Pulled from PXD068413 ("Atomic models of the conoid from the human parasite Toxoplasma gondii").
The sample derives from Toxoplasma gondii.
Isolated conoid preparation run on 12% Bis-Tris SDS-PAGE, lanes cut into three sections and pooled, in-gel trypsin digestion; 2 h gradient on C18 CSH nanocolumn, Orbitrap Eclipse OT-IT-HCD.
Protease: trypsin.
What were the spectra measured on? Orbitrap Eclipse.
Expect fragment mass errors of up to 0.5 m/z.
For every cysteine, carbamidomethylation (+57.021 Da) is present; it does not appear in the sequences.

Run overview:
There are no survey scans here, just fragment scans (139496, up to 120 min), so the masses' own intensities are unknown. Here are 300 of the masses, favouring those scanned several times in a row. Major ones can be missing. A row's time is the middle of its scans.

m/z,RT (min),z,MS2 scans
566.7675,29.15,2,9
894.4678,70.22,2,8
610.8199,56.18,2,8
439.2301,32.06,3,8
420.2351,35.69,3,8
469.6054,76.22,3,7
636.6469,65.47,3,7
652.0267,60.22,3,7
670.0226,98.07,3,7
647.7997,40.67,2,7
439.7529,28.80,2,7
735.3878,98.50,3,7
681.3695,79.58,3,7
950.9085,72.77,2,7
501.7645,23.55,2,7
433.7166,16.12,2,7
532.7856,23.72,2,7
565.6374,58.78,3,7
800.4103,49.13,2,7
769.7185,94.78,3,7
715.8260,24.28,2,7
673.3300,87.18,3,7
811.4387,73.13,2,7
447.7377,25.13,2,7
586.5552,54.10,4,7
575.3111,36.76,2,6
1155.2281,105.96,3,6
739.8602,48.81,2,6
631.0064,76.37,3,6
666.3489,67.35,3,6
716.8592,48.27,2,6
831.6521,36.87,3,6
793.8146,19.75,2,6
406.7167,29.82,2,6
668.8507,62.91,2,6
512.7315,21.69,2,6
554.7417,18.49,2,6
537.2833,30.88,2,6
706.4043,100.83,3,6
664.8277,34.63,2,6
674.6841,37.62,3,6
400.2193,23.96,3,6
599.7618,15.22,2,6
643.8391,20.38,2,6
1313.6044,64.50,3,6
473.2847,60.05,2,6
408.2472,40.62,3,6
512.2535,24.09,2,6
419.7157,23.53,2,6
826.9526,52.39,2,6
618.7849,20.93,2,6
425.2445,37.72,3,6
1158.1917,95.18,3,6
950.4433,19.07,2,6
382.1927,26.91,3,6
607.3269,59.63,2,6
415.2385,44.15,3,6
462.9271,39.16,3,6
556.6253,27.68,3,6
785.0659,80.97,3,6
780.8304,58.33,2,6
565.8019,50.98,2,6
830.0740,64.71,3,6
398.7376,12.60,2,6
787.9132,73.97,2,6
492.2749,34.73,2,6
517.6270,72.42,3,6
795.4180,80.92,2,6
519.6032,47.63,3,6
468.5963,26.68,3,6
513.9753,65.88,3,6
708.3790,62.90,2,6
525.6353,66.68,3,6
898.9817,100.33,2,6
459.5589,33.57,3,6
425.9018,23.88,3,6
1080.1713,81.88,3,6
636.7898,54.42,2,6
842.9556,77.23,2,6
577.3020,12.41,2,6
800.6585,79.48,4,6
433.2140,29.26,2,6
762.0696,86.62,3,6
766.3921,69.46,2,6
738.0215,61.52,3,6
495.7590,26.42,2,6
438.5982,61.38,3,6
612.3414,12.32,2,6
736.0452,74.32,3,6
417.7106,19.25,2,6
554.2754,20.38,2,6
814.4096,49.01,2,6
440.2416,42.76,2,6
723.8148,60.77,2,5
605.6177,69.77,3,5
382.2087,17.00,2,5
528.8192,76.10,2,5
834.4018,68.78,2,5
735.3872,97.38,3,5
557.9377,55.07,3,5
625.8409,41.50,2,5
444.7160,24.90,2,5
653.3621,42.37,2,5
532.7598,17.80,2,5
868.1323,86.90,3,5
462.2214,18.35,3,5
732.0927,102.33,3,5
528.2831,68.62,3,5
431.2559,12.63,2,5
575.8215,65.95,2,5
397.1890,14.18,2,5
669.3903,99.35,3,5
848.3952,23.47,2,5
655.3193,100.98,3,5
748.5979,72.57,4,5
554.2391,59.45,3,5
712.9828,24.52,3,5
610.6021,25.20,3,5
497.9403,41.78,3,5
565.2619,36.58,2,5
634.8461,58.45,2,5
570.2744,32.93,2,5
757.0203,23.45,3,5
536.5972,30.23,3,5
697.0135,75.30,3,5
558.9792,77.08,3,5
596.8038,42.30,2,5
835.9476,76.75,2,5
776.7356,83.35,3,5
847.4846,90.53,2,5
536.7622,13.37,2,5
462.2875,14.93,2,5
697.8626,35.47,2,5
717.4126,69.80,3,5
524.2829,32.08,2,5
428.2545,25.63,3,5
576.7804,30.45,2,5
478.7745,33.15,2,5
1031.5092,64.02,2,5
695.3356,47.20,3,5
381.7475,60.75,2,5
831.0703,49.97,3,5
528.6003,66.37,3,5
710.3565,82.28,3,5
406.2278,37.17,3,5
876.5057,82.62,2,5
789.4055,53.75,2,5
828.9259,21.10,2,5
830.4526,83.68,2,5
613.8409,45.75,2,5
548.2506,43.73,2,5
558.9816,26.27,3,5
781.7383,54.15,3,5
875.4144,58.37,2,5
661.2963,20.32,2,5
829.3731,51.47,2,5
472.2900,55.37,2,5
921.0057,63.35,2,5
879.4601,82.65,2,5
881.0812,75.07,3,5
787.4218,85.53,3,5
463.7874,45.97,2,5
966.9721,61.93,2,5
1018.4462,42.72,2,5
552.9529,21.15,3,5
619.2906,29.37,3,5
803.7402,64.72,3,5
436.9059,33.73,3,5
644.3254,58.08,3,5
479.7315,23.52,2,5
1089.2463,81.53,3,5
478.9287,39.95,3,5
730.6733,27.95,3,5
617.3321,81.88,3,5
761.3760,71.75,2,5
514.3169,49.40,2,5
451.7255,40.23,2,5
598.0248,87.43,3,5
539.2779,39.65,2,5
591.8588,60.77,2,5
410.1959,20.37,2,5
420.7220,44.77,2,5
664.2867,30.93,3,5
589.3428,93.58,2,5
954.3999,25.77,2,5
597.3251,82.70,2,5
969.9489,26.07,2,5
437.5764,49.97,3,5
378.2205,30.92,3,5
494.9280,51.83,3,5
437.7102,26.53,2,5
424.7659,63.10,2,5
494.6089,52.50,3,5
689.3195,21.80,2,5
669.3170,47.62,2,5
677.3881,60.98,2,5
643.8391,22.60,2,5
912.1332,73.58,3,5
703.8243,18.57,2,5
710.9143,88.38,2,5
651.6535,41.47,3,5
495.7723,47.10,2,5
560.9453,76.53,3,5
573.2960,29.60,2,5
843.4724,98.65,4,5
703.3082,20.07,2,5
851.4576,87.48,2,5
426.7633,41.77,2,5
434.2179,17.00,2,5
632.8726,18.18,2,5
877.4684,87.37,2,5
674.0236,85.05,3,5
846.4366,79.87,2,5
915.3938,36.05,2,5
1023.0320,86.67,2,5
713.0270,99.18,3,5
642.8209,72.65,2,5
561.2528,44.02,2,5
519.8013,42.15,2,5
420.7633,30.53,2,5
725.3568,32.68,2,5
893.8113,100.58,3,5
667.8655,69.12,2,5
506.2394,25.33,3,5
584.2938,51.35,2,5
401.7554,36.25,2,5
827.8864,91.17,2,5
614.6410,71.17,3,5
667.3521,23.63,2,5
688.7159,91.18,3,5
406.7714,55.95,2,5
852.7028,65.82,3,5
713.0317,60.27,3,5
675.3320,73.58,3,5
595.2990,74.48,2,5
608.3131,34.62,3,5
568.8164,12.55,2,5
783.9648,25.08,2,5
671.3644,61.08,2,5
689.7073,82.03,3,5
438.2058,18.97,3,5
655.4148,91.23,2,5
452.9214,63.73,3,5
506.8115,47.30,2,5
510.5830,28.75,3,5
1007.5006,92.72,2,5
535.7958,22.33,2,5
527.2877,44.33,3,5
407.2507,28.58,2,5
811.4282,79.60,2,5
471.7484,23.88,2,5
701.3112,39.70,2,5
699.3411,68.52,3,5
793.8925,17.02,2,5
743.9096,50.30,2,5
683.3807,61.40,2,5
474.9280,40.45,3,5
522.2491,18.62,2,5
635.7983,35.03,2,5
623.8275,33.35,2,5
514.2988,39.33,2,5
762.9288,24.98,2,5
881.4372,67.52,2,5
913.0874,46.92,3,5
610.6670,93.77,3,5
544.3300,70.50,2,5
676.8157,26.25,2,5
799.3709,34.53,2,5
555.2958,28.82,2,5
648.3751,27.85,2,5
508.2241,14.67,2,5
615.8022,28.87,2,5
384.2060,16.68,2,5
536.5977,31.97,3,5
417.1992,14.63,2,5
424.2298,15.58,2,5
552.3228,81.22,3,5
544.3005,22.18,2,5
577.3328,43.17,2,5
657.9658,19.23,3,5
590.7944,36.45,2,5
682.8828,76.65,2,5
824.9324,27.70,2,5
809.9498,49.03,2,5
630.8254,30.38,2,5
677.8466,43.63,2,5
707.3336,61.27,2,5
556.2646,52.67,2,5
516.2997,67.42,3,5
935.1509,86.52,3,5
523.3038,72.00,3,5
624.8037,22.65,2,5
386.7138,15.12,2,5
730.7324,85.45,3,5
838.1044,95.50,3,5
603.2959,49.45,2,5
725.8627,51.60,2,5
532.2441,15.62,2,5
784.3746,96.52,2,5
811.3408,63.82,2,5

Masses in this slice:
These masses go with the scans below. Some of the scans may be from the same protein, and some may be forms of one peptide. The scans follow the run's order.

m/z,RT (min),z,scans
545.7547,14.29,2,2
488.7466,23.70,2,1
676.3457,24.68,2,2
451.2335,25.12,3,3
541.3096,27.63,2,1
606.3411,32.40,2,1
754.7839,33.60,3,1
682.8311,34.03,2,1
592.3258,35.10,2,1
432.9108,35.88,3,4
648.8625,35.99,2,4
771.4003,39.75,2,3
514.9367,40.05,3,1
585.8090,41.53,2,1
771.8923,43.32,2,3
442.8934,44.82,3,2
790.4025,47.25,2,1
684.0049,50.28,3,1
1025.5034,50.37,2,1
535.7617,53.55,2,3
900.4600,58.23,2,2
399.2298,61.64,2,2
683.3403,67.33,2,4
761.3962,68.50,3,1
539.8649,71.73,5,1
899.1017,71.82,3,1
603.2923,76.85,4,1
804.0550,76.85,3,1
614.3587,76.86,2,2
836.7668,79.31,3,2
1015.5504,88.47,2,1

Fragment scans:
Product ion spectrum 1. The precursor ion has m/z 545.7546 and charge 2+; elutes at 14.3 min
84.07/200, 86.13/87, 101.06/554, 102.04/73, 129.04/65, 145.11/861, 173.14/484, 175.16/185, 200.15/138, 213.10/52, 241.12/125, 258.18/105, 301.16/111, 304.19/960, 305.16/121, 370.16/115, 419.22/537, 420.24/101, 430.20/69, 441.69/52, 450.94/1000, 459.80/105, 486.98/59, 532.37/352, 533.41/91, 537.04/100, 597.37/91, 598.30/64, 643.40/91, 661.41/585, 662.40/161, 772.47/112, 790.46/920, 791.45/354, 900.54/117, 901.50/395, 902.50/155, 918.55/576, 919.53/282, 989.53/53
Hits: {"TAQEEIDER": "99%"}
Explained peaks:
84.07/200 n/a, 86.13/87 imm(L/I), 101.06/554 n/a, 102.04/73 n/a, 129.04/65 n/a, 145.11/861 a2, 173.14/484 b2, 175.16/185 y1, 200.15/138 n/a, 213.10/52 n/a, 241.12/125 n/a, 258.18/105 n/a, 301.16/111 b3, 304.19/960 y2, 305.16/121 n/a, 370.16/115 n/a, 419.22/537 y3, 420.24/101 y3 isotope, 430.20/69 b4, 441.69/52 n/a, 450.94/1000 y7-H2O 2+, 459.80/105 y7 2+, 486.98/59 n/a, 532.37/352 y4, 533.41/91 y4 isotope, 537.04/100 parent-H2O 2+, 597.37/91 n/a, 598.30/64 n/a, 643.40/91 y5-H2O, 661.41/585 y5, 662.40/161 y5 isotope, 772.47/112 y6-H2O, 790.46/920 y6, 791.45/354 y6 isotope, 900.54/117 y7-H2O, 901.50/395 n/a, 902.50/155 n/a, 918.55/576 y7, 919.53/282 y7 isotope, 989.53/53 y8

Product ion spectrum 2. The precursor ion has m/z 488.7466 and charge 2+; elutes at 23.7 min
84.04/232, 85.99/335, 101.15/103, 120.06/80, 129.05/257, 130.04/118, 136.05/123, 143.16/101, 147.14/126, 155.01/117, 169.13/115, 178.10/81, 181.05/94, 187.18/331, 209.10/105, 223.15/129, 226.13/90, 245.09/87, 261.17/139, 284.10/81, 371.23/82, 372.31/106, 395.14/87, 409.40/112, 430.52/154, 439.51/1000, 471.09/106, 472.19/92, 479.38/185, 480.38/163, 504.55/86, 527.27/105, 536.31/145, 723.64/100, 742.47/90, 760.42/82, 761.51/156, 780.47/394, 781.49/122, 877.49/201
Hits: {"VPGENAFSR": "85%"}
Explained peaks:
84.04/232 n/a, 85.99/335 n/a, 101.15/103 n/a, 120.06/80 imm(F), 129.05/257 n/a, 130.04/118 n/a, 136.05/123 n/a, 143.16/101 n/a, 147.14/126 n/a, 155.01/117 n/a, 169.13/115 a2, 178.10/81 n/a, 181.05/94 n/a, 187.18/331 n/a, 209.10/105 n/a, 223.15/129 n/a, 226.13/90 a3, 245.09/87 n/a, 261.17/139 n/a, 284.10/81 n/a, 371.23/82 n/a, 372.31/106 n/a, 395.14/87 n/a, 409.40/112 y3, 430.52/154 n/a, 439.51/1000 y8 2+, 471.09/106 n/a, 472.19/92 n/a, 479.38/185 b5-H2O, 480.38/163 n/a, 504.55/86 n/a, 527.27/105 n/a, 536.31/145 n/a, 723.64/100 y6, 742.47/90 n/a, 760.42/82 n/a, 761.51/156 n/a, 780.47/394 y7, 781.49/122 y7 isotope, 877.49/201 y8

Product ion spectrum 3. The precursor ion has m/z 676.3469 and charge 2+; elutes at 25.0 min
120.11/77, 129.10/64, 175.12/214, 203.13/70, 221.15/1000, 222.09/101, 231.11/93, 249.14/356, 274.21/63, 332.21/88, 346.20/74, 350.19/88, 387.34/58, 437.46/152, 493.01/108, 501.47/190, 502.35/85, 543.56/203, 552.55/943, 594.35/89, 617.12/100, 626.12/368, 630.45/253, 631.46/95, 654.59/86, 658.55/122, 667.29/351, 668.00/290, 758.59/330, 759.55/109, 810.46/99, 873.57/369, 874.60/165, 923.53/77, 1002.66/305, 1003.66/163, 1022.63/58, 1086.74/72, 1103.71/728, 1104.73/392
Hits: {"TFTEDKENLVR": "99%"}
Explained peaks:
120.11/77 imm(F), 129.10/64 n/a, 175.12/214 y1, 203.13/70 n/a, 221.15/1000 a2, 222.09/101 n/a, 231.11/93 b2-H2O, 249.14/356 b2, 274.21/63 y2, 332.21/88 b3-H2O, 346.20/74 n/a, 350.19/88 b3, 387.34/58 y3, 437.46/152 y7 2+, 493.01/108 y8-H2O 2+, 501.47/190 y4, 502.35/85 y4 isotope, 543.56/203 y9-H2O 2+, 552.55/943 y9 2+, 594.35/89 b5, 617.12/100 y10-H2O 2+, 626.12/368 y10 2+, 630.45/253 y5, 631.46/95 y5 isotope, 654.59/86 n/a, 658.55/122 n/a, 667.29/351 parent-H2O 2+, 668.00/290 n/a, 758.59/330 y6, 759.55/109 y6 isotope, 810.46/99 n/a, 873.57/369 y7, 874.60/165 y7 isotope, 923.53/77 n/a, 1002.66/305 y8, 1003.66/163 y8 isotope, 1022.63/58 n/a, 1086.74/72 y9-NH3, 1103.71/728 y9, 1104.73/392 y9 isotope

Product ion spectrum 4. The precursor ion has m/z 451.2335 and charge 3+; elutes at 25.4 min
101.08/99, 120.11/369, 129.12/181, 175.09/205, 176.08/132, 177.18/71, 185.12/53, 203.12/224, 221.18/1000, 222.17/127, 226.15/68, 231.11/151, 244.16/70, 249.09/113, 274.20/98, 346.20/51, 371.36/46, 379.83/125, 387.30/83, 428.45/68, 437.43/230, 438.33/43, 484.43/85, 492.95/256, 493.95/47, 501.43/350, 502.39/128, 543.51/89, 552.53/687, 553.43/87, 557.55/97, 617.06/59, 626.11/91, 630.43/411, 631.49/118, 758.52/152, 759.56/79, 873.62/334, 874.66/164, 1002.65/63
The same neutral mass as scan 3, in a different charge state and at about the same time. The peaks in common include scan 3's y4, y5, y6, y7, y7 2+, y8, y9 2+ and y10 2+.
Hits: {"TFTEDKENLVR": "99%"}
Explained peaks:
101.08/99 n/a, 120.11/369 imm(F), 129.12/181 n/a, 175.09/205 y1, 176.08/132 n/a, 177.18/71 n/a, 185.12/53 n/a, 203.12/224 n/a, 221.18/1000 a2, 222.17/127 n/a, 226.15/68 n/a, 231.11/151 b2-H2O, 244.16/70 n/a, 249.09/113 b2, 274.20/98 y2, 346.20/51 n/a, 371.36/46 n/a, 379.83/125 y6 2+, 387.30/83 y3, 428.45/68 y7-H2O 2+, 437.43/230 y7 2+, 438.33/43 n/a, 484.43/85 y4-NH3, 492.95/256 y8-H2O 2+, 493.95/47 n/a, 501.43/350 y4, 502.39/128 y4 isotope, 543.51/89 y9-H2O 2+, 552.53/687 y9 2+, 553.43/87 n/a, 557.55/97 n/a, 617.06/59 y10-H2O 2+, 626.11/91 y10 2+, 630.43/411 y5, 631.49/118 y5 isotope, 758.52/152 y6, 759.56/79 y6 isotope, 873.62/334 y7, 874.66/164 y7 isotope, 1002.65/63 y8

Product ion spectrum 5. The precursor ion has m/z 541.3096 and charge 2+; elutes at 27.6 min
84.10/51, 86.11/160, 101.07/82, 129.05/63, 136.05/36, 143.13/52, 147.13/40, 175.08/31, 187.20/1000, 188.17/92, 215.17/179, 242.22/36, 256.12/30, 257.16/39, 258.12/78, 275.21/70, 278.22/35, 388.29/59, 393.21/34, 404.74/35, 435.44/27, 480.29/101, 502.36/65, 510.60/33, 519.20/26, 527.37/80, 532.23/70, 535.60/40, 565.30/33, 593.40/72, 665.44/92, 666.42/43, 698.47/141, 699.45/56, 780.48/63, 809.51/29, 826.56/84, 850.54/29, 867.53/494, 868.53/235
Hits: {"AALQGNPAALR": "90%"}
Explained peaks:
84.10/51 n/a, 86.11/160 imm(L/I), 101.07/82 n/a, 129.05/63 n/a, 136.05/36 n/a, 143.13/52 b2, 147.13/40 n/a, 175.08/31 y1, 187.20/1000 n/a, 188.17/92 n/a, 215.17/179 n/a, 242.22/36 n/a, 256.12/30 b3, 257.16/39 n/a, 258.12/78 n/a, 275.21/70 n/a, 278.22/35 n/a, 388.29/59 n/a, 393.21/34 n/a, 404.74/35 n/a, 435.44/27 n/a, 480.29/101 n/a, 502.36/65 n/a, 510.60/33 n/a, 519.20/26 n/a, 527.37/80 n/a, 532.23/70 n/a, 535.60/40 n/a, 565.30/33 n/a, 593.40/72 n/a, 665.44/92 n/a, 666.42/43 n/a, 698.47/141 y7, 699.45/56 y7 isotope, 780.48/63 n/a, 809.51/29 y8-NH3, 826.56/84 y8, 850.54/29 n/a, 867.53/494 n/a, 868.53/235 n/a

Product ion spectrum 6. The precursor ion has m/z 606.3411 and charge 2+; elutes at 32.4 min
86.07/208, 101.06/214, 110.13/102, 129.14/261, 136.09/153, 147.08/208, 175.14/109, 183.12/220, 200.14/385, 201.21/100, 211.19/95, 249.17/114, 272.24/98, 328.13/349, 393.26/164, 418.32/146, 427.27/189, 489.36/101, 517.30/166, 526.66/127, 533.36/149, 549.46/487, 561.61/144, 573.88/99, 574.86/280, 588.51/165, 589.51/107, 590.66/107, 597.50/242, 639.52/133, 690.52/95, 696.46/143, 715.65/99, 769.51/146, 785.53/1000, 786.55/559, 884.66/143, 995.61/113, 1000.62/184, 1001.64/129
Hits: {"AQQVPSLQNVK": "90%"}
Explained peaks:
86.07/208 imm(L/I), 101.06/214 n/a, 110.13/102 n/a, 129.14/261 y1-H2O, 136.09/153 n/a, 147.08/208 y1, 175.14/109 n/a, 183.12/220 b2-NH3, 200.14/385 b2, 201.21/100 n/a, 211.19/95 n/a, 249.17/114 n/a, 272.24/98 n/a, 328.13/349 b3, 393.26/164 y7 2+, 418.32/146 n/a, 427.27/189 b4, 489.36/101 n/a, 517.30/166 n/a, 526.66/127 n/a, 533.36/149 n/a, 549.46/487 n/a, 561.61/144 n/a, 573.88/99 n/a, 574.86/280 n/a, 588.51/165 n/a, 589.51/107 n/a, 590.66/107 n/a, 597.50/242 parent-H2O 2+, 639.52/133 n/a, 690.52/95 n/a, 696.46/143 a7, 715.65/99 n/a, 769.51/146 n/a, 785.53/1000 y7, 786.55/559 y7 isotope, 884.66/143 y8, 995.61/113 y9-NH3, 1000.62/184 n/a, 1001.64/129 n/a

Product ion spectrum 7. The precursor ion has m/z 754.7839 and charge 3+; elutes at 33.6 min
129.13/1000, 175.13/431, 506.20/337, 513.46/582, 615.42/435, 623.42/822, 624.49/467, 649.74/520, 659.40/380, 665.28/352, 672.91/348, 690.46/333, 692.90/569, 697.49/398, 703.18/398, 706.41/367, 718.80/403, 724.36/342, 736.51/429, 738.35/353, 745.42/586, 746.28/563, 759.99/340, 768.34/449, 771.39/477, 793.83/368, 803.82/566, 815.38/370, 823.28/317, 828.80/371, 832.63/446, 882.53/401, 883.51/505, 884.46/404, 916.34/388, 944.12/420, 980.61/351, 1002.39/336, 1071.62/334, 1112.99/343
Hits: no reliable match

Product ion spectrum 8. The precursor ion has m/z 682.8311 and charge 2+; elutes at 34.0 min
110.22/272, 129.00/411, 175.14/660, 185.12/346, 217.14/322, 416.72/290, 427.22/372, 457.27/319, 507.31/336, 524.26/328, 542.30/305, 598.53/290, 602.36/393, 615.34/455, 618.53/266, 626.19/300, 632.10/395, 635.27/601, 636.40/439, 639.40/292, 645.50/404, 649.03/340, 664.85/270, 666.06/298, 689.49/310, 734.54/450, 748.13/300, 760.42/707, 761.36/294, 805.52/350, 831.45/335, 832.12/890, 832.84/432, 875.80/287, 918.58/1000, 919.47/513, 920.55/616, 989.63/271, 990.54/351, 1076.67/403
Hits: {"GGSSSASAASWVAAR": "99%"}
Explained peaks:
110.22/272 n/a, 129.00/411 n/a, 175.14/660 y1, 185.12/346 n/a, 217.14/322 n/a, 416.72/290 y8 2+, 427.22/372 n/a, 457.27/319 n/a, 507.31/336 n/a, 524.26/328 n/a, 542.30/305 n/a, 598.53/290 n/a, 602.36/393 y5, 615.34/455 n/a, 618.53/266 n/a, 626.19/300 n/a, 632.10/395 n/a, 635.27/601 n/a, 636.40/439 n/a, 639.40/292 n/a, 645.50/404 n/a, 649.03/340 n/a, 664.85/270 n/a, 666.06/298 n/a, 689.49/310 y6, 734.54/450 n/a, 748.13/300 n/a, 760.42/707 y7, 761.36/294 y7 isotope, 805.52/350 n/a, 831.45/335 y8, 832.12/890 n/a, 832.84/432 n/a, 875.80/287 n/a, 918.58/1000 y9, 919.47/513 y9 isotope, 920.55/616 n/a, 989.63/271 y10, 990.54/351 n/a, 1076.67/403 y11

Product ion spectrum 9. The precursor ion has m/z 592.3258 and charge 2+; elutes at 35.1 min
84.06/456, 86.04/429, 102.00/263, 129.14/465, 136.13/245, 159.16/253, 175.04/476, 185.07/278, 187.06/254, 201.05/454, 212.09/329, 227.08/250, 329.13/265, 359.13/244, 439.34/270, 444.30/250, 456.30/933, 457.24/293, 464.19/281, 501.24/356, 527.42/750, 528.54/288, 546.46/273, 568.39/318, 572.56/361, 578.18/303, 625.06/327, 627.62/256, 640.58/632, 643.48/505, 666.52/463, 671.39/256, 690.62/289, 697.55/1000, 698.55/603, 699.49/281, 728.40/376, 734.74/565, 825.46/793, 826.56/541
Hits: {"ASAEQGLAPALR": "99%"}
Explained peaks:
84.06/456 n/a, 86.04/429 imm(L/I), 102.00/263 n/a, 129.14/465 n/a, 136.13/245 n/a, 159.16/253 b2, 175.04/476 y1, 185.07/278 n/a, 187.06/254 n/a, 201.05/454 n/a, 212.09/329 b3-H2O, 227.08/250 n/a, 329.13/265 n/a, 359.13/244 b4 or y3, 439.34/270 y4-NH3, 444.30/250 n/a, 456.30/933 y4, 457.24/293 y4 isotope, 464.19/281 n/a, 501.24/356 n/a, 527.42/750 y5, 528.54/288 y5 isotope, 546.46/273 n/a, 568.39/318 n/a, 572.56/361 n/a, 578.18/303 n/a, 625.06/327 n/a, 627.62/256 n/a, 640.58/632 y6, 643.48/505 n/a, 666.52/463 n/a, 671.39/256 n/a, 690.62/289 n/a, 697.55/1000 y7, 698.55/603 n/a, 699.49/281 n/a, 728.40/376 b8, 734.74/565 n/a, 825.46/793 y8 or b9, 826.56/541 n/a

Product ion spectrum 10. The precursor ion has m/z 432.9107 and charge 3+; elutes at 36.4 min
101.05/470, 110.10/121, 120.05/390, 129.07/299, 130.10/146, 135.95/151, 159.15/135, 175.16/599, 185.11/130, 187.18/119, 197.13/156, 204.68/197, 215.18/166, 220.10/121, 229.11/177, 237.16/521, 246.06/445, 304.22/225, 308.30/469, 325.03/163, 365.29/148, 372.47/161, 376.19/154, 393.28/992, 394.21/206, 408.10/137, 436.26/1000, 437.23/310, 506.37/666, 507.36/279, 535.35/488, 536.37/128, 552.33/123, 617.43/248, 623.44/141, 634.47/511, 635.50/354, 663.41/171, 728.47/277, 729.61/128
Hits: {"VHAQVQQLFAR": "99%"}
Explained peaks:
101.05/470 n/a, 110.10/121 imm(H), 120.05/390 imm(F), 129.07/299 n/a, 130.10/146 n/a, 135.95/151 n/a, 159.15/135 n/a, 175.16/599 y1, 185.11/130 n/a, 187.18/119 n/a, 197.13/156 y3 2+, 204.68/197 n/a, 215.18/166 n/a, 220.10/121 n/a, 229.11/177 n/a, 237.16/521 b2, 246.06/445 y2, 304.22/225 n/a, 308.30/469 b3, 325.03/163 n/a, 365.29/148 n/a, 372.47/161 n/a, 376.19/154 n/a, 393.28/992 y3, 394.21/206 y3 isotope, 408.10/137 n/a, 436.26/1000 b4, 437.23/310 b4 isotope, 506.37/666 y4, 507.36/279 y4 isotope, 535.35/488 b5, 536.37/128 b5 isotope, 552.33/123 n/a, 617.43/248 y5-NH3, 623.44/141 n/a, 634.47/511 y5, 635.50/354 n/a, 663.41/171 b6, 728.47/277 n/a, 729.61/128 n/a

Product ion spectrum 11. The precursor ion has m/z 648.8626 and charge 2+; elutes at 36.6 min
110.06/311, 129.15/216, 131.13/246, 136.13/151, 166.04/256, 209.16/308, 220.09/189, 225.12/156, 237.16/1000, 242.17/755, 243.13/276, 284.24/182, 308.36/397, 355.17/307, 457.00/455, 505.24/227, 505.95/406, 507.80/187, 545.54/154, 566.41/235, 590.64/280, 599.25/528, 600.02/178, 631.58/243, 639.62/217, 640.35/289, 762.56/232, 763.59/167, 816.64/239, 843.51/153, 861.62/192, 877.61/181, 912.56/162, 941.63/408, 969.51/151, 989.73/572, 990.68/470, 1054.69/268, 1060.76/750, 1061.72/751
Hits: {"VHAQVQQLFAR": "99%"}
Explained peaks:
110.06/311 imm(H), 129.15/216 n/a, 131.13/246 n/a, 136.13/151 n/a, 166.04/256 n/a, 209.16/308 a2, 220.09/189 n/a, 225.12/156 n/a, 237.16/1000 b2, 242.17/755 n/a, 243.13/276 n/a, 284.24/182 n/a, 308.36/397 b3, 355.17/307 n/a, 457.00/455 n/a, 505.24/227 n/a, 505.95/406 n/a, 507.80/187 n/a, 545.54/154 n/a, 566.41/235 n/a, 590.64/280 n/a, 599.25/528 n/a, 600.02/178 n/a, 631.58/243 n/a, 639.62/217 n/a, 640.35/289 n/a, 762.56/232 y6, 763.59/167 n/a, 816.64/239 n/a, 843.51/153 n/a, 861.62/192 y7, 877.61/181 n/a, 912.56/162 n/a, 941.63/408 n/a, 969.51/151 n/a, 989.73/572 y8, 990.68/470 n/a, 1054.69/268 n/a, 1060.76/750 y9, 1061.72/751 n/a

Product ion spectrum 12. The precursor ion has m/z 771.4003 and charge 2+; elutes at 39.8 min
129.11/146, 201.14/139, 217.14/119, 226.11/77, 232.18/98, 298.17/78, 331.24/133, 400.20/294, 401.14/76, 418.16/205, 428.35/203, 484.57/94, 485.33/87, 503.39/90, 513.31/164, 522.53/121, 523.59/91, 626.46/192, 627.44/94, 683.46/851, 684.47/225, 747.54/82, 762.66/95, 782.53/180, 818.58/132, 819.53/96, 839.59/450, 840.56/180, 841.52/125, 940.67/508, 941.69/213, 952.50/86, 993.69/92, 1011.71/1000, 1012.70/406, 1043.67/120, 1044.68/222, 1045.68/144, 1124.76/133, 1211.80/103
Hits: {"SENSIATGVGPTPVGR": "99%"}
Explained peaks:
129.11/146 n/a, 201.14/139 n/a, 217.14/119 b2, 226.11/77 n/a, 232.18/98 y2, 298.17/78 n/a, 331.24/133 b3 or y3, 400.20/294 b4-H2O, 401.14/76 n/a, 418.16/205 b4, 428.35/203 y4, 484.57/94 n/a, 485.33/87 n/a, 503.39/90 a5, 513.31/164 b5-H2O, 522.53/121 n/a, 523.59/91 n/a, 626.46/192 y6, 627.44/94 y6 isotope, 683.46/851 y7, 684.47/225 y7 isotope, 747.54/82 n/a, 762.66/95 parent-H2O 2+, 782.53/180 y8, 818.58/132 n/a, 819.53/96 n/a, 839.59/450 y9, 840.56/180 y9 isotope, 841.52/125 n/a, 940.67/508 y10, 941.69/213 y10 isotope, 952.50/86 n/a, 993.69/92 y11-H2O, 1011.71/1000 y11, 1012.70/406 y11 isotope, 1043.67/120 n/a, 1044.68/222 n/a, 1045.68/144 n/a, 1124.76/133 y12, 1211.80/103 y13

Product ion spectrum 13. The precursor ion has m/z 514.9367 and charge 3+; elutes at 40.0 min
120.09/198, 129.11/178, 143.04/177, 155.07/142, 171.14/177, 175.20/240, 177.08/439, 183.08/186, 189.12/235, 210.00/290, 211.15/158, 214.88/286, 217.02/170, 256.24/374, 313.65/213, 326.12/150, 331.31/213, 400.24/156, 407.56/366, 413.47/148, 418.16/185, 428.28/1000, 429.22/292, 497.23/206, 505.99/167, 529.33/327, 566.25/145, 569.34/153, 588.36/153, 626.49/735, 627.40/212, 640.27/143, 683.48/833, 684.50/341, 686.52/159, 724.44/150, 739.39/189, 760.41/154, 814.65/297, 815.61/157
Hits: {"SENSIATGVGPTPVGR as its M+1 isotope": "99%"}
Explained peaks:
120.09/198 n/a, 129.11/178 n/a, 143.04/177 n/a, 155.07/142 n/a, 171.14/177 n/a, 175.20/240 y1, 177.08/439 n/a, 183.08/186 n/a, 189.12/235 a2, 210.00/290 n/a, 211.15/158 n/a, 214.88/286 y4 2+, 217.02/170 b2, 256.24/374 n/a, 313.65/213 n/a, 326.12/150 n/a, 331.31/213 y3, 400.24/156 b4-H2O, 407.56/366 n/a, 413.47/148 n/a, 418.16/185 b4, 428.28/1000 y4, 429.22/292 y4 isotope, 497.23/206 n/a, 505.99/167 n/a, 529.33/327 y5, 566.25/145 n/a, 569.34/153 n/a, 588.36/153 n/a, 626.49/735 y6, 627.40/212 y6 isotope, 640.27/143 n/a, 683.48/833 y7, 684.50/341 n/a, 686.52/159 n/a, 724.44/150 n/a, 739.39/189 n/a, 760.41/154 b8, 814.65/297 n/a, 815.61/157 n/a

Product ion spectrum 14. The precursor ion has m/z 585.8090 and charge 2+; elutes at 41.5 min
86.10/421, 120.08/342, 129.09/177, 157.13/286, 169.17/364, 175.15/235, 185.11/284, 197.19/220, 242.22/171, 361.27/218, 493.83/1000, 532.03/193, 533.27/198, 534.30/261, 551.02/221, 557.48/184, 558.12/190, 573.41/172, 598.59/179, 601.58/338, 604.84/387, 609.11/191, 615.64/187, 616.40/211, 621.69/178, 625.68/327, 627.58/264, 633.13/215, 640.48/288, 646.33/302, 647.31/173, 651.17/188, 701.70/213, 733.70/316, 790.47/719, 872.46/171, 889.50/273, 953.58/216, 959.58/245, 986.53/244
Hits: {"ALPVGSLGDEGR": "99%"}
Explained peaks:
86.10/421 imm(L/I), 120.08/342 n/a, 129.09/177 n/a, 157.13/286 a2 or y1-H2O, 169.17/364 n/a, 175.15/235 y1, 185.11/284 b2, 197.19/220 n/a, 242.22/171 n/a, 361.27/218 y3, 493.83/1000 y10 2+, 532.03/193 n/a, 533.27/198 y5, 534.30/261 n/a, 551.02/221 n/a, 557.48/184 n/a, 558.12/190 n/a, 573.41/172 n/a, 598.59/179 n/a, 601.58/338 n/a, 604.84/387 n/a, 609.11/191 n/a, 615.64/187 n/a, 616.40/211 n/a, 621.69/178 n/a, 625.68/327 n/a, 627.58/264 n/a, 633.13/215 n/a, 640.48/288 n/a, 646.33/302 y6, 647.31/173 n/a, 651.17/188 n/a, 701.70/213 n/a, 733.70/316 n/a, 790.47/719 y8, 872.46/171 y9-NH3, 889.50/273 y9, 953.58/216 n/a, 959.58/245 n/a, 986.53/244 y10

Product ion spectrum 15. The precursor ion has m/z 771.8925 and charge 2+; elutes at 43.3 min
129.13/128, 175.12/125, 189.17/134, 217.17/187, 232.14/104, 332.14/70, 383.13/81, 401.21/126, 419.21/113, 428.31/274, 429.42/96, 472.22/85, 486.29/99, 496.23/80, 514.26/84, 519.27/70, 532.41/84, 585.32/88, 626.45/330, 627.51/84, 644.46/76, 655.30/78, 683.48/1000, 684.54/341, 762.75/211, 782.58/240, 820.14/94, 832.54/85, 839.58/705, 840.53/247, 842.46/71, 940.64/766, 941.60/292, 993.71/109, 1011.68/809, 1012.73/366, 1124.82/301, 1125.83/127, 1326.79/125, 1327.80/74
Compared with scan 12, this peptide measures about 0.98 Da heavier. Shared peaks include that scan's y4, y6, y7, y8, y9, y10, y11 and y12.
Hits: {"SEN[+0.9840]SIATGVGPTPVGR": "99%"}
Explained peaks:
129.13/128 n/a, 175.12/125 y1, 189.17/134 a2, 217.17/187 b2, 232.14/104 y2, 332.14/70 b3, 383.13/81 n/a, 401.21/126 b4-H2O, 419.21/113 b4, 428.31/274 y4, 429.42/96 y4 isotope, 472.22/85 n/a, 486.29/99 n/a, 496.23/80 n/a, 514.26/84 b5-H2O, 519.27/70 n/a, 532.41/84 b5, 585.32/88 b6-H2O, 626.45/330 y6, 627.51/84 y6 isotope, 644.46/76 n/a, 655.30/78 n/a, 683.48/1000 y7, 684.54/341 y7 isotope, 762.75/211 parent-H2O 2+, 782.58/240 y8, 820.14/94 n/a, 832.54/85 a9, 839.58/705 y9, 840.53/247 y9 isotope, 842.46/71 b9-H2O, 940.64/766 y10, 941.60/292 y10 isotope, 993.71/109 y11-H2O, 1011.68/809 y11, 1012.73/366 y11 isotope, 1124.82/301 y12, 1125.83/127 y12 isotope, 1326.79/125 y14, 1327.80/74 y14 isotope

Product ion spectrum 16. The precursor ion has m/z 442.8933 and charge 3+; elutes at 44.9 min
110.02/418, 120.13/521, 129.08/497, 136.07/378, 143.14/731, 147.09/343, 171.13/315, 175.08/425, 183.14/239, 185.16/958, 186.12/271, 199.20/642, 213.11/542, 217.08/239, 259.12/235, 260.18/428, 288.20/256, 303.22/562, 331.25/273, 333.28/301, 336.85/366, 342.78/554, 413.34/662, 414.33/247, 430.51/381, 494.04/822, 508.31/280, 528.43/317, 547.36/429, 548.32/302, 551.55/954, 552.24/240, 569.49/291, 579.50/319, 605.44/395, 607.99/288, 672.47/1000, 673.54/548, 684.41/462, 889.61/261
Hits: {"GLTEELHDVASR": "99%"}
Explained peaks:
110.02/418 imm(H), 120.13/521 n/a, 129.08/497 n/a, 136.07/378 n/a, 143.14/731 a2, 147.09/343 n/a, 171.13/315 b2, 175.08/425 y1, 183.14/239 n/a, 185.16/958 n/a, 186.12/271 n/a, 199.20/642 n/a, 213.11/542 n/a, 217.08/239 y4 2+, 259.12/235 n/a, 260.18/428 n/a, 288.20/256 n/a, 303.22/562 n/a, 331.25/273 n/a, 333.28/301 y3, 336.85/366 n/a, 342.78/554 y6 2+, 413.34/662 n/a, 414.33/247 n/a, 430.51/381 n/a, 494.04/822 n/a, 508.31/280 n/a, 528.43/317 y9 2+, 547.36/429 y5, 548.32/302 n/a, 551.55/954 n/a, 552.24/240 n/a, 569.49/291 n/a, 579.50/319 n/a, 605.44/395 n/a, 607.99/288 n/a, 672.47/1000 n/a, 673.54/548 n/a, 684.41/462 y6, 889.61/261 n/a

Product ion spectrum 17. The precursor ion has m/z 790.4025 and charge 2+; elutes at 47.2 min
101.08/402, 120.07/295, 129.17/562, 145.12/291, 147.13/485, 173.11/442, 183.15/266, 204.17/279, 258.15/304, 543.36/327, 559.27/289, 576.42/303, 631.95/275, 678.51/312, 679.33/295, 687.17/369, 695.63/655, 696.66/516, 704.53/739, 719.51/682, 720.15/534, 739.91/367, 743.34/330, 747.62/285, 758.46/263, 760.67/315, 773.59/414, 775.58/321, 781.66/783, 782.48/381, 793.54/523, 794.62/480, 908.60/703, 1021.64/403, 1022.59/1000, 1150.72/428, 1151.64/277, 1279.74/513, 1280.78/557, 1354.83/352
Compared with scan 1, this peptide measures about 489.30 Da heavier. Shared peaks include scan 1's b2. Shifted by that mass: scan 1's y2 to 793.54 (y6 here), y3 to 908.60 (y7 here), y4 to 1021.64 (y8 here), y5 to 1150.72 (y9 here), y6 to 1279.74 (y10 here).
Hits: {"TAQEEIDERIFTK": "99%"}
Explained peaks:
101.08/402 n/a, 120.07/295 imm(F), 129.17/562 y1-H2O, 145.12/291 a2, 147.13/485 y1, 173.11/442 b2, 183.15/266 n/a, 204.17/279 n/a, 258.15/304 n/a, 543.36/327 n/a, 559.27/289 b5, 576.42/303 n/a, 631.95/275 n/a, 678.51/312 n/a, 679.33/295 n/a, 687.17/369 n/a, 695.63/655 n/a, 696.66/516 n/a, 704.53/739 y11 2+, 719.51/682 n/a, 720.15/534 n/a, 739.91/367 y12 2+, 743.34/330 n/a, 747.62/285 n/a, 758.46/263 n/a, 760.67/315 n/a, 773.59/414 n/a, 775.58/321 n/a, 781.66/783 parent-H2O 2+, 782.48/381 n/a, 793.54/523 y6, 794.62/480 n/a, 908.60/703 y7, 1021.64/403 y8, 1022.59/1000 n/a, 1150.72/428 y9, 1151.64/277 y9 isotope, 1279.74/513 y10, 1280.78/557 n/a, 1354.83/352 n/a

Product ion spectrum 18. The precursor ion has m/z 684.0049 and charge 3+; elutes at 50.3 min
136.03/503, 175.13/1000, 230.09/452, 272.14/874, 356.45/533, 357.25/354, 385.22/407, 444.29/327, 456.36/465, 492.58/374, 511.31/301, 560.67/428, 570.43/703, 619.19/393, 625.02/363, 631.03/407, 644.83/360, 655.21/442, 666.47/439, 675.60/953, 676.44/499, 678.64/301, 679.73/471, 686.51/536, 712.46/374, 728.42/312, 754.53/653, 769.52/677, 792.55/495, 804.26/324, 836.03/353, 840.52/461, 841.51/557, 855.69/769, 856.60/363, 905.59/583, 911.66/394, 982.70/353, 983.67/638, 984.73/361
Hits: {"FYAETEQAQAAAGPQQALR": "90%"}
Explained peaks:
136.03/503 imm(Y), 175.13/1000 y1, 230.09/452 n/a, 272.14/874 n/a, 356.45/533 n/a, 357.25/354 n/a, 385.22/407 n/a, 444.29/327 n/a, 456.36/465 y9 2+, 492.58/374 n/a, 511.31/301 b4, 560.67/428 n/a, 570.43/703 b10 2+, 619.19/393 n/a, 625.02/363 n/a, 631.03/407 n/a, 644.83/360 n/a, 655.21/442 y13 2+, 666.47/439 n/a, 675.60/953 n/a, 676.44/499 n/a, 678.64/301 n/a, 679.73/471 n/a, 686.51/536 n/a, 712.46/374 y6, 728.42/312 n/a, 754.53/653 n/a, 769.52/677 y7, 792.55/495 n/a, 804.26/324 n/a, 836.03/353 n/a, 840.52/461 y8, 841.51/557 n/a, 855.69/769 n/a, 856.60/363 n/a, 905.59/583 n/a, 911.66/394 y9, 982.70/353 y10, 983.67/638 n/a, 984.73/361 n/a

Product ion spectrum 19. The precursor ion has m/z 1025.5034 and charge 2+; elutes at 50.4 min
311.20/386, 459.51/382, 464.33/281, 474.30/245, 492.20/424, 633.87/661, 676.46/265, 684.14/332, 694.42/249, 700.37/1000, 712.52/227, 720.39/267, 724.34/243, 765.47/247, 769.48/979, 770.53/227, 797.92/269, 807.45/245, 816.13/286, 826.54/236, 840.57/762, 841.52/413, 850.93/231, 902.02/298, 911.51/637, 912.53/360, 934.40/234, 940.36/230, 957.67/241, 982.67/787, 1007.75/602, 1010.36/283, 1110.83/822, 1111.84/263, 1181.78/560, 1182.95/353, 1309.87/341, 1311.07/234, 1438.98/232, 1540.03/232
The same neutral mass as scan 18, at another charge and at about the same time. Recurring here: that scan's y6, y7, y8, y9 and y10.
Hits: {"FYAETEQAQAAAGPQQALR": "99%"}
Explained peaks:
311.20/386 b2, 459.51/382 n/a, 464.33/281 n/a, 474.30/245 n/a, 492.20/424 y10 2+, 633.87/661 n/a, 676.46/265 n/a, 684.14/332 n/a, 694.42/249 y6-H2O, 700.37/1000 n/a, 712.52/227 y6, 720.39/267 n/a, 724.34/243 b6-NH3, 765.47/247 n/a, 769.48/979 y7, 770.53/227 n/a, 797.92/269 n/a, 807.45/245 n/a, 816.13/286 n/a, 826.54/236 n/a, 840.57/762 y8, 841.52/413 y8 isotope, 850.93/231 n/a, 902.02/298 n/a, 911.51/637 y9, 912.53/360 y9 isotope, 934.40/234 n/a, 940.36/230 b8, 957.67/241 n/a, 982.67/787 y10, 1007.75/602 n/a, 1010.36/283 n/a, 1110.83/822 y11, 1111.84/263 y11 isotope, 1181.78/560 y12, 1182.95/353 y12 isotope, 1309.87/341 y13, 1311.07/234 y13 isotope, 1438.98/232 y14, 1540.03/232 y15

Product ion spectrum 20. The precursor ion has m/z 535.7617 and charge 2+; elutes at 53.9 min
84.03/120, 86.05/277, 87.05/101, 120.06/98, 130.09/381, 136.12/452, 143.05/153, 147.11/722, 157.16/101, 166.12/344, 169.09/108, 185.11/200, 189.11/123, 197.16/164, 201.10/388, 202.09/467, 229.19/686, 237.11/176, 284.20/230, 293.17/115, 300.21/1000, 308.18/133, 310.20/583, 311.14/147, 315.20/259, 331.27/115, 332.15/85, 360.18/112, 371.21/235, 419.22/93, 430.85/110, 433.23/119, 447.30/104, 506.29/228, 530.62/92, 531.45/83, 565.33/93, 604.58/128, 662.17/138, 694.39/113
Hits: {"SNLYSPVYQ": "99%"}
Explained peaks:
84.03/120 n/a, 86.05/277 imm(L/I), 87.05/101 n/a, 120.06/98 n/a, 130.09/381 y1-NH3, 136.12/452 imm(Y), 143.05/153 n/a, 147.11/722 y1, 157.16/101 n/a, 166.12/344 n/a, 169.09/108 n/a, 185.11/200 b2-NH3, 189.11/123 n/a, 197.16/164 n/a, 201.10/388 n/a, 202.09/467 b2, 229.19/686 n/a, 237.11/176 n/a, 284.20/230 n/a, 293.17/115 y2-NH3, 300.21/1000 n/a, 308.18/133 n/a, 310.20/583 y2, 311.14/147 n/a, 315.20/259 b3, 331.27/115 n/a, 332.15/85 n/a, 360.18/112 n/a, 371.21/235 n/a, 419.22/93 n/a, 430.85/110 n/a, 433.23/119 n/a, 447.30/104 n/a, 506.29/228 y4, 530.62/92 n/a, 531.45/83 n/a, 565.33/93 b5, 604.58/128 n/a, 662.17/138 n/a, 694.39/113 n/a

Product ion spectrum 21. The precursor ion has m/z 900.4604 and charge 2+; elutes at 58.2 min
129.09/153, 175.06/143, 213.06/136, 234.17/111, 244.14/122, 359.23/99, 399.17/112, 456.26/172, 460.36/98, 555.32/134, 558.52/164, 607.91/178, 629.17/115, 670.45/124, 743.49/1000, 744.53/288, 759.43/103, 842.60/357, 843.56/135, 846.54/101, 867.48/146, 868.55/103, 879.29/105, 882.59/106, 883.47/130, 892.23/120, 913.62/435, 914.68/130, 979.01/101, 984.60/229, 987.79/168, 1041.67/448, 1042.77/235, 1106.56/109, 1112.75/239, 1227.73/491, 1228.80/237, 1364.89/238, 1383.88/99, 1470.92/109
Hits: {"ETVSGVDAGAAVPGELATR": "99%"}
Explained peaks:
129.09/153 n/a, 175.06/143 y1, 213.06/136 b2-H2O, 234.17/111 n/a, 244.14/122 n/a, 359.23/99 n/a, 399.17/112 b4-H2O, 456.26/172 b5-H2O, 460.36/98 y4, 555.32/134 b6-H2O, 558.52/164 n/a, 607.91/178 n/a, 629.17/115 n/a, 670.45/124 b7-H2O, 743.49/1000 y7, 744.53/288 y7 isotope, 759.43/103 b8, 842.60/357 y8, 843.56/135 y8 isotope, 846.54/101 n/a, 867.48/146 n/a, 868.55/103 n/a, 879.29/105 n/a, 882.59/106 n/a, 883.47/130 n/a, 892.23/120 n/a, 913.62/435 y9, 914.68/130 y9 isotope, 979.01/101 n/a, 984.60/229 y10, 987.79/168 n/a, 1041.67/448 y11, 1042.77/235 y11 isotope, 1106.56/109 n/a, 1112.75/239 y12, 1227.73/491 y13, 1228.80/237 y13 isotope, 1364.89/238 n/a, 1383.88/99 y15, 1470.92/109 y16

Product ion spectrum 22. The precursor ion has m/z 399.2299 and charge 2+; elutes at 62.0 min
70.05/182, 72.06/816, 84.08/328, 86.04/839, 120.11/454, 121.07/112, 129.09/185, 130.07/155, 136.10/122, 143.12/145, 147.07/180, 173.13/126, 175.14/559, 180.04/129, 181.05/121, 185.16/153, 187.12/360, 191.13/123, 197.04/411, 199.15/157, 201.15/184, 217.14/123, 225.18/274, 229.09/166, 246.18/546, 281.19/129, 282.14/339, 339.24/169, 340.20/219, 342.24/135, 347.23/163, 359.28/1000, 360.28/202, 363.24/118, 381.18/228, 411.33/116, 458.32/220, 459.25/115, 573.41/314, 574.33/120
Hits: no confident match

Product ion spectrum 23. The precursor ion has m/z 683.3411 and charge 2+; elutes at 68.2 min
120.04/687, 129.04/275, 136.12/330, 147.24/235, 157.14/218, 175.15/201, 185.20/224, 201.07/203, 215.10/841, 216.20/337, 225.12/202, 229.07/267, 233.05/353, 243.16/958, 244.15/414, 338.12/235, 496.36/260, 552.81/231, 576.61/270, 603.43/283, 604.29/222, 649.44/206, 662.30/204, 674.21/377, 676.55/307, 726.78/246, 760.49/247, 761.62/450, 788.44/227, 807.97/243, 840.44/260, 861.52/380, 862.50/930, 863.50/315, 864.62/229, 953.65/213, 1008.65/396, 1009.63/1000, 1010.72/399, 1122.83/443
Hits: not identified

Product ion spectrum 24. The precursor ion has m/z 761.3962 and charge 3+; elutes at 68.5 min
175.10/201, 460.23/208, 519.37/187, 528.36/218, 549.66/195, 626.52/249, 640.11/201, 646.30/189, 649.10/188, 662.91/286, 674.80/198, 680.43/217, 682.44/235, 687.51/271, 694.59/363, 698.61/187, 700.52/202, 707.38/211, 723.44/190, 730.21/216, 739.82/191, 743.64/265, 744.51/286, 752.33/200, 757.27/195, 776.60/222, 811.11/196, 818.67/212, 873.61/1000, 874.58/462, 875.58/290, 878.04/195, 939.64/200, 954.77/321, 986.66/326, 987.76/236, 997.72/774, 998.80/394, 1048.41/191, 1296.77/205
Hits: {"STVSGPRPDGVGDALGENLLATR": "90%"}
Explained peaks:
175.10/201 y1, 460.23/208 y4, 519.37/187 n/a, 528.36/218 n/a, 549.66/195 n/a, 626.52/249 n/a, 640.11/201 b14-H2O 2+, 646.30/189 n/a, 649.10/188 b14 2+, 662.91/286 n/a, 674.80/198 n/a, 680.43/217 n/a, 682.44/235 n/a, 687.51/271 y6, 694.59/363 n/a, 698.61/187 n/a, 700.52/202 n/a, 707.38/211 n/a, 723.44/190 n/a, 730.21/216 n/a, 739.82/191 n/a, 743.64/265 n/a, 744.51/286 n/a, 752.33/200 n/a, 757.27/195 n/a, 776.60/222 n/a, 811.11/196 n/a, 818.67/212 n/a, 873.61/1000 y8, 874.58/462 y8 isotope, 875.58/290 n/a, 878.04/195 n/a, 939.64/200 n/a, 954.77/321 y19 2+, 986.66/326 y9, 987.76/236 y9 isotope, 997.72/774 y20 2+, 998.80/394 n/a, 1048.41/191 n/a, 1296.77/205 b14

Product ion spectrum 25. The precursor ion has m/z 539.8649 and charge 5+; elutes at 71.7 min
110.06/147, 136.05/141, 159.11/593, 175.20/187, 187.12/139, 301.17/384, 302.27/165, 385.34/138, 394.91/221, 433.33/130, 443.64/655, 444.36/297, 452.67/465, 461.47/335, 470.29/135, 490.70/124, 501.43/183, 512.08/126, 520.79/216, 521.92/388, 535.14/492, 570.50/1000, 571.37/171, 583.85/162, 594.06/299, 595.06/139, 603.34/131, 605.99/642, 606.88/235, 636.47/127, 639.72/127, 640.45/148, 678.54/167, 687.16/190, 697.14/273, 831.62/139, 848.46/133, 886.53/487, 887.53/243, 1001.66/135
Hits: {"HYPEHLSGFAAIWNADPDLEKER": "99%"}
Explained peaks:
110.06/147 imm(H), 136.05/141 imm(Y), 159.11/593 imm(W), 175.20/187 y1, 187.12/139 n/a, 301.17/384 b2, 302.27/165 n/a, 385.34/138 n/a, 394.91/221 n/a, 433.33/130 n/a, 443.64/655 y7 2+, 444.36/297 n/a, 452.67/465 n/a, 461.47/335 b8 2+, 470.29/135 n/a, 490.70/124 n/a, 501.43/183 y8 2+, 512.08/126 n/a, 520.79/216 n/a, 521.92/388 n/a, 535.14/492 b9 2+, 570.50/1000 b10 2+, 571.37/171 n/a, 583.85/162 n/a, 594.06/299 y10 2+, 595.06/139 n/a, 603.34/131 n/a, 605.99/642 b11 2+, 606.88/235 n/a, 636.47/127 b17 3+ or a5, 639.72/127 n/a, 640.45/148 y17 3+, 678.54/167 n/a, 687.16/190 y11 2+, 697.14/273 n/a, 831.62/139 n/a, 848.46/133 n/a, 886.53/487 y7, 887.53/243 y7 isotope, 1001.66/135 y8

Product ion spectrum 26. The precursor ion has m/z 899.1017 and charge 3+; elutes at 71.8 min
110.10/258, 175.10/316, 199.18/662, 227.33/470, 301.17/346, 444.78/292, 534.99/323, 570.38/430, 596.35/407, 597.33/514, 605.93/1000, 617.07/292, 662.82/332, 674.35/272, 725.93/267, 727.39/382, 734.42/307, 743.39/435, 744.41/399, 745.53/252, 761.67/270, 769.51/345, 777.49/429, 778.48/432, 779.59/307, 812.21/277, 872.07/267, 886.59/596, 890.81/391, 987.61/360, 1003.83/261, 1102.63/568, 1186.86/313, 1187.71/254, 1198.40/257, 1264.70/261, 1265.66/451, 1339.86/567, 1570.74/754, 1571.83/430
The same neutral mass as scan 25, at another charge and at about the same time. The peaks in common include that scan's b2, b9 2+, b10 2+, b11 2+, y1 and y7.
Hits: {"HYPEHLSGFAAIWNADPDLEKER": "99%"}
Explained peaks:
110.10/258 imm(H), 175.10/316 y1, 199.18/662 n/a, 227.33/470 n/a, 301.17/346 b2, 444.78/292 n/a, 534.99/323 b9 2+, 570.38/430 b10 2+, 596.35/407 n/a, 597.33/514 n/a, 605.93/1000 b11 2+, 617.07/292 n/a, 662.82/332 b12 2+, 674.35/272 y5, 725.93/267 n/a, 727.39/382 n/a, 734.42/307 n/a, 743.39/435 y12 2+, 744.41/399 n/a, 745.53/252 n/a, 761.67/270 n/a, 769.51/345 n/a, 777.49/429 b6, 778.48/432 n/a, 779.59/307 n/a, 812.21/277 b14 2+, 872.07/267 n/a, 886.59/596 y7, 890.81/391 n/a, 987.61/360 n/a, 1003.83/261 n/a, 1102.63/568 n/a, 1186.86/313 y10, 1187.71/254 y10 isotope, 1198.40/257 y21 2+, 1264.70/261 n/a, 1265.66/451 n/a, 1339.86/567 n/a, 1570.74/754 n/a, 1571.83/430 n/a

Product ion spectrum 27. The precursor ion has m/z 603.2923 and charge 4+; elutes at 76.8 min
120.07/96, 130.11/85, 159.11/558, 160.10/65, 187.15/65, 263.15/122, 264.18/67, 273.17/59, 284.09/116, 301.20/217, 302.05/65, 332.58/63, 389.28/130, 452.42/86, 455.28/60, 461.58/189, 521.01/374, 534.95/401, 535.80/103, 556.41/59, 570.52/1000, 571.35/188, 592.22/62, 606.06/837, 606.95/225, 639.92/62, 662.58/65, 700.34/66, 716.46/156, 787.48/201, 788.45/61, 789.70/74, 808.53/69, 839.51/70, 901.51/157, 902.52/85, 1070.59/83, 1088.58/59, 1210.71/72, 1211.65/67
Compared with scan 26, the neutral mass is about 285.14 Da lighter. Recurring here: scan 26's b2, b9 2+, b10 2+, b11 2+ and b12 2+. Shifted by that mass: scan 26's y5 to 389.28 (y3 here), y10 to 901.51 (y8 here).
Hits: {"HYPEHLSGFAAIWNADPDLEK": "99%"}
Explained peaks:
120.07/96 imm(F), 130.11/85 n/a, 159.11/558 imm(W), 160.10/65 n/a, 187.15/65 n/a, 263.15/122 n/a, 264.18/67 n/a, 273.17/59 a2, 284.09/116 n/a, 301.20/217 b2, 302.05/65 n/a, 332.58/63 b5 2+, 389.28/130 y3, 452.42/86 b8-H2O 2+, 455.28/60 n/a, 461.58/189 b8 2+, 521.01/374 n/a, 534.95/401 b9 2+, 535.80/103 n/a, 556.41/59 n/a, 570.52/1000 b10 2+, 571.35/188 n/a, 592.22/62 n/a, 606.06/837 b11 2+, 606.95/225 n/a, 639.92/62 n/a, 662.58/65 b12 2+, 700.34/66 n/a, 716.46/156 y6, 787.48/201 y7, 788.45/61 y7 isotope, 789.70/74 n/a, 808.53/69 y15-H2O 2+, 839.51/70 n/a, 901.51/157 y8, 902.52/85 y8 isotope, 1070.59/83 y9-NH3, 1088.58/59 n/a, 1210.71/72 b11, 1211.65/67 b11 isotope

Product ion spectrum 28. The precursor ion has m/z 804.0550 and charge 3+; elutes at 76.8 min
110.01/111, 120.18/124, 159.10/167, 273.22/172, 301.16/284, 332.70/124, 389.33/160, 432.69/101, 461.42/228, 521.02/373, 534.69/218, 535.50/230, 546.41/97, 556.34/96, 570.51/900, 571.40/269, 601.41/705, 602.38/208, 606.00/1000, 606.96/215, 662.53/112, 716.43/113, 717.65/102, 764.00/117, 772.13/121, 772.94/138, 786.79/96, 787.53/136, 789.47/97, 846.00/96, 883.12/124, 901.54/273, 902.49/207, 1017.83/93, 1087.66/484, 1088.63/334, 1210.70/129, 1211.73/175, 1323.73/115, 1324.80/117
Same neutral mass as scan 27, in a different charge state and at about the same time. The peaks in common include scan 27's b10 2+, b11, b11 2+, b12 2+, y3, y6, y7 and y8.
Hits: {"HYPEHLSGFAAIWNADPDLEK": "99%"}
Explained peaks:
110.01/111 n/a, 120.18/124 imm(F), 159.10/167 imm(W), 273.22/172 a2, 301.16/284 b2, 332.70/124 b5 2+, 389.33/160 y3, 432.69/101 b7 2+, 461.42/228 b8 2+, 521.02/373 n/a, 534.69/218 n/a, 535.50/230 n/a, 546.41/97 n/a, 556.34/96 n/a, 570.51/900 b10 2+, 571.40/269 n/a, 601.41/705 y5, 602.38/208 y5 isotope, 606.00/1000 b11 2+, 606.96/215 n/a, 662.53/112 b12 2+, 716.43/113 y6, 717.65/102 n/a, 764.00/117 n/a, 772.13/121 n/a, 772.94/138 n/a, 786.79/96 n/a, 787.53/136 y7, 789.47/97 n/a, 846.00/96 n/a, 883.12/124 n/a, 901.54/273 y8, 902.49/207 n/a, 1017.83/93 n/a, 1087.66/484 y9, 1088.63/334 y9 isotope, 1210.70/129 b11, 1211.73/175 n/a, 1323.73/115 b12, 1324.80/117 y12-H2O

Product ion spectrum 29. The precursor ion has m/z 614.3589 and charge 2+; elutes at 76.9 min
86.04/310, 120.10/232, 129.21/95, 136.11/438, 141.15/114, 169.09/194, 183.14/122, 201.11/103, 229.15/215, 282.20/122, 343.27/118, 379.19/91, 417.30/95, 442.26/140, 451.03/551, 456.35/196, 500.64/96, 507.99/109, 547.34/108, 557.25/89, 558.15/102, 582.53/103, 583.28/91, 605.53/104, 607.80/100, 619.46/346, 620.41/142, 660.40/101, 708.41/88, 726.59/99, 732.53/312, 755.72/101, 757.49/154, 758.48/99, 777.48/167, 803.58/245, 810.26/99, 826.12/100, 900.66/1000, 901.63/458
Hits: {"LDVPALYIAPR": "99%"}
Explained peaks:
86.04/310 n/a, 120.10/232 n/a, 129.21/95 n/a, 136.11/438 imm(Y), 141.15/114 n/a, 169.09/194 n/a, 183.14/122 n/a, 201.11/103 a2, 229.15/215 b2, 282.20/122 n/a, 343.27/118 y3, 379.19/91 n/a, 417.30/95 n/a, 442.26/140 n/a, 451.03/551 y8 2+, 456.35/196 y4, 500.64/96 y9 2+, 507.99/109 n/a, 547.34/108 n/a, 557.25/89 n/a, 558.15/102 y10 2+, 582.53/103 n/a, 583.28/91 n/a, 605.53/104 parent-H2O 2+, 607.80/100 n/a, 619.46/346 y5, 620.41/142 y5 isotope, 660.40/101 n/a, 708.41/88 n/a, 726.59/99 n/a, 732.53/312 y6, 755.72/101 n/a, 757.49/154 n/a, 758.48/99 n/a, 777.48/167 n/a, 803.58/245 y7, 810.26/99 n/a, 826.12/100 n/a, 900.66/1000 y8, 901.63/458 y8 isotope

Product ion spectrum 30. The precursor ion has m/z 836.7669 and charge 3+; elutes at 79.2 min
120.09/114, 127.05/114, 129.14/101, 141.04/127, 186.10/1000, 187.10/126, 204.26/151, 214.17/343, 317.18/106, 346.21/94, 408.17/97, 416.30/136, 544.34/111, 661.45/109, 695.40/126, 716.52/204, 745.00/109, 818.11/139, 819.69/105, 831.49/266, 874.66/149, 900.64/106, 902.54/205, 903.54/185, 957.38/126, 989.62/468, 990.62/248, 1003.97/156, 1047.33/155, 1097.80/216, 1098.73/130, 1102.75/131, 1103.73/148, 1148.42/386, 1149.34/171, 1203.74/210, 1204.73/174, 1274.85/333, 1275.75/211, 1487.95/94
Hits: unidentified

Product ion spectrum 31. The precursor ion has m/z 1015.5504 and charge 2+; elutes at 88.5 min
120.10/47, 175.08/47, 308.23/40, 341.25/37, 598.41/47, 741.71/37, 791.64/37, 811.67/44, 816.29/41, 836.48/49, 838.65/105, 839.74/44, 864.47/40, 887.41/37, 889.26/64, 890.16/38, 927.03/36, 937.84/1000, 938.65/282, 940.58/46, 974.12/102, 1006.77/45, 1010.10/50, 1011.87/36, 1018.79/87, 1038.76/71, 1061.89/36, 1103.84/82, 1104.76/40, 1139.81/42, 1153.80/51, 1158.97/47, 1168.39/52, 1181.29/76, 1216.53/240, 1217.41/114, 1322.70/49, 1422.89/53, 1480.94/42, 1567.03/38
Hits: {"GVPPLSGPGDDSLPPLLVGSR": "90%"}
Explained peaks:
120.10/47 n/a, 175.08/47 n/a, 308.23/40 n/a, 341.25/37 n/a, 598.41/47 n/a, 741.71/37 y7, 791.64/37 n/a, 811.67/44 n/a, 816.29/41 n/a, 836.48/49 n/a, 838.65/105 y8, 839.74/44 y8 isotope, 864.47/40 n/a, 887.41/37 n/a, 889.26/64 y18 2+, 890.16/38 n/a, 927.03/36 n/a, 937.84/1000 y19 2+, 938.65/282 n/a, 940.58/46 n/a, 974.12/102 n/a, 1006.77/45 parent-H2O 2+, 1010.10/50 n/a, 1011.87/36 n/a, 1018.79/87 n/a, 1038.76/71 y10, 1061.89/36 n/a, 1103.84/82 n/a, 1104.76/40 n/a, 1139.81/42 n/a, 1153.80/51 y11, 1158.97/47 n/a, 1168.39/52 n/a, 1181.29/76 n/a, 1216.53/240 n/a, 1217.41/114 n/a, 1322.70/49 n/a, 1422.89/53 y14, 1480.94/42 n/a, 1567.03/38 y16

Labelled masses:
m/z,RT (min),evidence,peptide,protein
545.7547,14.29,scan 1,TAQEEIDER,Nmda receptor glutamate-binding chain (A0A125YU36)
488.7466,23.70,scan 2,VPGENAFSR,Sel1 repeat-containing protein (A0A125YTJ5)
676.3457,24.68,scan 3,TFTEDKENLVR,Stripes inner membrane complex protein (A0A125YWC0)
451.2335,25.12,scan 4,TFTEDKENLVR,Stripes inner membrane complex protein (A0A125YWC0)
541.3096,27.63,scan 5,AALQGNPAALR,Sel1 repeat-containing protein (A0A125YTJ5)
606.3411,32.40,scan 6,AQQVPSLQNVK,ALP2A
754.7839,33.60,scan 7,no label,-
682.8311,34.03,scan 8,GGSSSASAASWVAAR,ALP2A
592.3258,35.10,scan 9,ASAEQGLAPALR,Sel1 repeat-containing protein (A0A125YTJ5)
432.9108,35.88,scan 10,VHAQVQQLFAR,Stripes inner membrane complex protein (A0A125YWC0)
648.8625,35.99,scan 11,VHAQVQQLFAR,Stripes inner membrane complex protein (A0A125YWC0)
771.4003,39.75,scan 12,SENSIATGVGPTPVGR,Nmda receptor glutamate-binding chain (A0A125YU36)
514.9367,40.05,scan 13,SENSIATGVGPTPVGR as its M+1 isotope,Nmda receptor glutamate-binding chain (A0A125YU36)
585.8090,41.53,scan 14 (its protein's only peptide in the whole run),ALPVGSLGDEGR,PHD-finger domain-containing protein (S8G8J4) (rests on one peptide)
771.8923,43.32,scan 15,SEN[+0.9840]SIATGVGPTPVGR,Nmda receptor glutamate-binding chain (A0A125YU36)
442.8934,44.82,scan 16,GLTEELHDVASR,ALP2A
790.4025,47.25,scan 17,TAQEEIDERIFTK,Nmda receptor glutamate-binding chain (A0A125YU36)
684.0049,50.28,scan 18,FYAETEQAQAAAGPQQALR,Sel1 repeat-containing protein (A0A125YTJ5)
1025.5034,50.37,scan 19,FYAETEQAQAAAGPQQALR,Sel1 repeat-containing protein (A0A125YTJ5)
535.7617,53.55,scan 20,SNLYSPVYQ,Stripes inner membrane complex protein (A0A125YWC0)
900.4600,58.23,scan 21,ETVSGVDAGAAVPGELATR,Phosphodiesterase (A0A125YIU9)
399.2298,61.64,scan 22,no label,-
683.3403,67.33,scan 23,no label,-
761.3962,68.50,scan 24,STVSGPRPDGVGDALGENLLATR,Phosphodiesterase (A0A125YIU9)
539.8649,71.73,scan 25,HYPEHLSGFAAIWNADPDLEKER,Stripes inner membrane complex protein (A0A125YWC0)
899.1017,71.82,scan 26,HYPEHLSGFAAIWNADPDLEKER,Stripes inner membrane complex protein (A0A125YWC0)
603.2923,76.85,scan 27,HYPEHLSGFAAIWNADPDLEK,Stripes inner membrane complex protein (A0A125YWC0)
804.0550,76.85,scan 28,HYPEHLSGFAAIWNADPDLEK,Stripes inner membrane complex protein (A0A125YWC0)
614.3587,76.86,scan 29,LDVPALYIAPR,ALP2A
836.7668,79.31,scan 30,no label,-
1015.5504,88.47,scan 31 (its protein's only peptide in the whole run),GVPPLSGPGDDSLPPLLVGSR,Zinc finger (CCCH type) motif-containing protein (S8EN13) (rests on one peptide)

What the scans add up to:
- Scans 1, 12, 13, 15 and 17: 3 peptides of Nmda receptor glutamate-binding chain (TGME49_309560, A0A125YU36). These scans cover residues 5-20 and 35-47 of its 265 residues.
- Scans 2, 5, 9, 18 and 19: 4 peptides of Sel1 repeat-containing protein (TGME49_313690, A0A125YTJ5). These scans cover residues 341-352, 855-865, 930-948 and 995-1003 of its 1012 residues.
- Scans 3, 4, 10, 11, 20, 25, 26, 27 and 28: 5 peptides of Stripes inner membrane complex protein (TGME49_267500, A0A125YWC0). These scans cover residues 26-36, 60-82, 153-163 and 222-230 of its 230 residues.
- Scans 6, 8, 16 and 29: 4 peptides of Actin like protein ALP2a (ALP2A, A0A125YYA2). These scans cover residues 167-177, 272-286, 367-377 and 461-472 of its 568 residues.
- Scans 21 and 24: 2 peptides of Phosphodiesterase (TGME49_293000, A0A125YIU9). These scans cover residues 1006-1024 and 1573-1595 of its 2238 residues.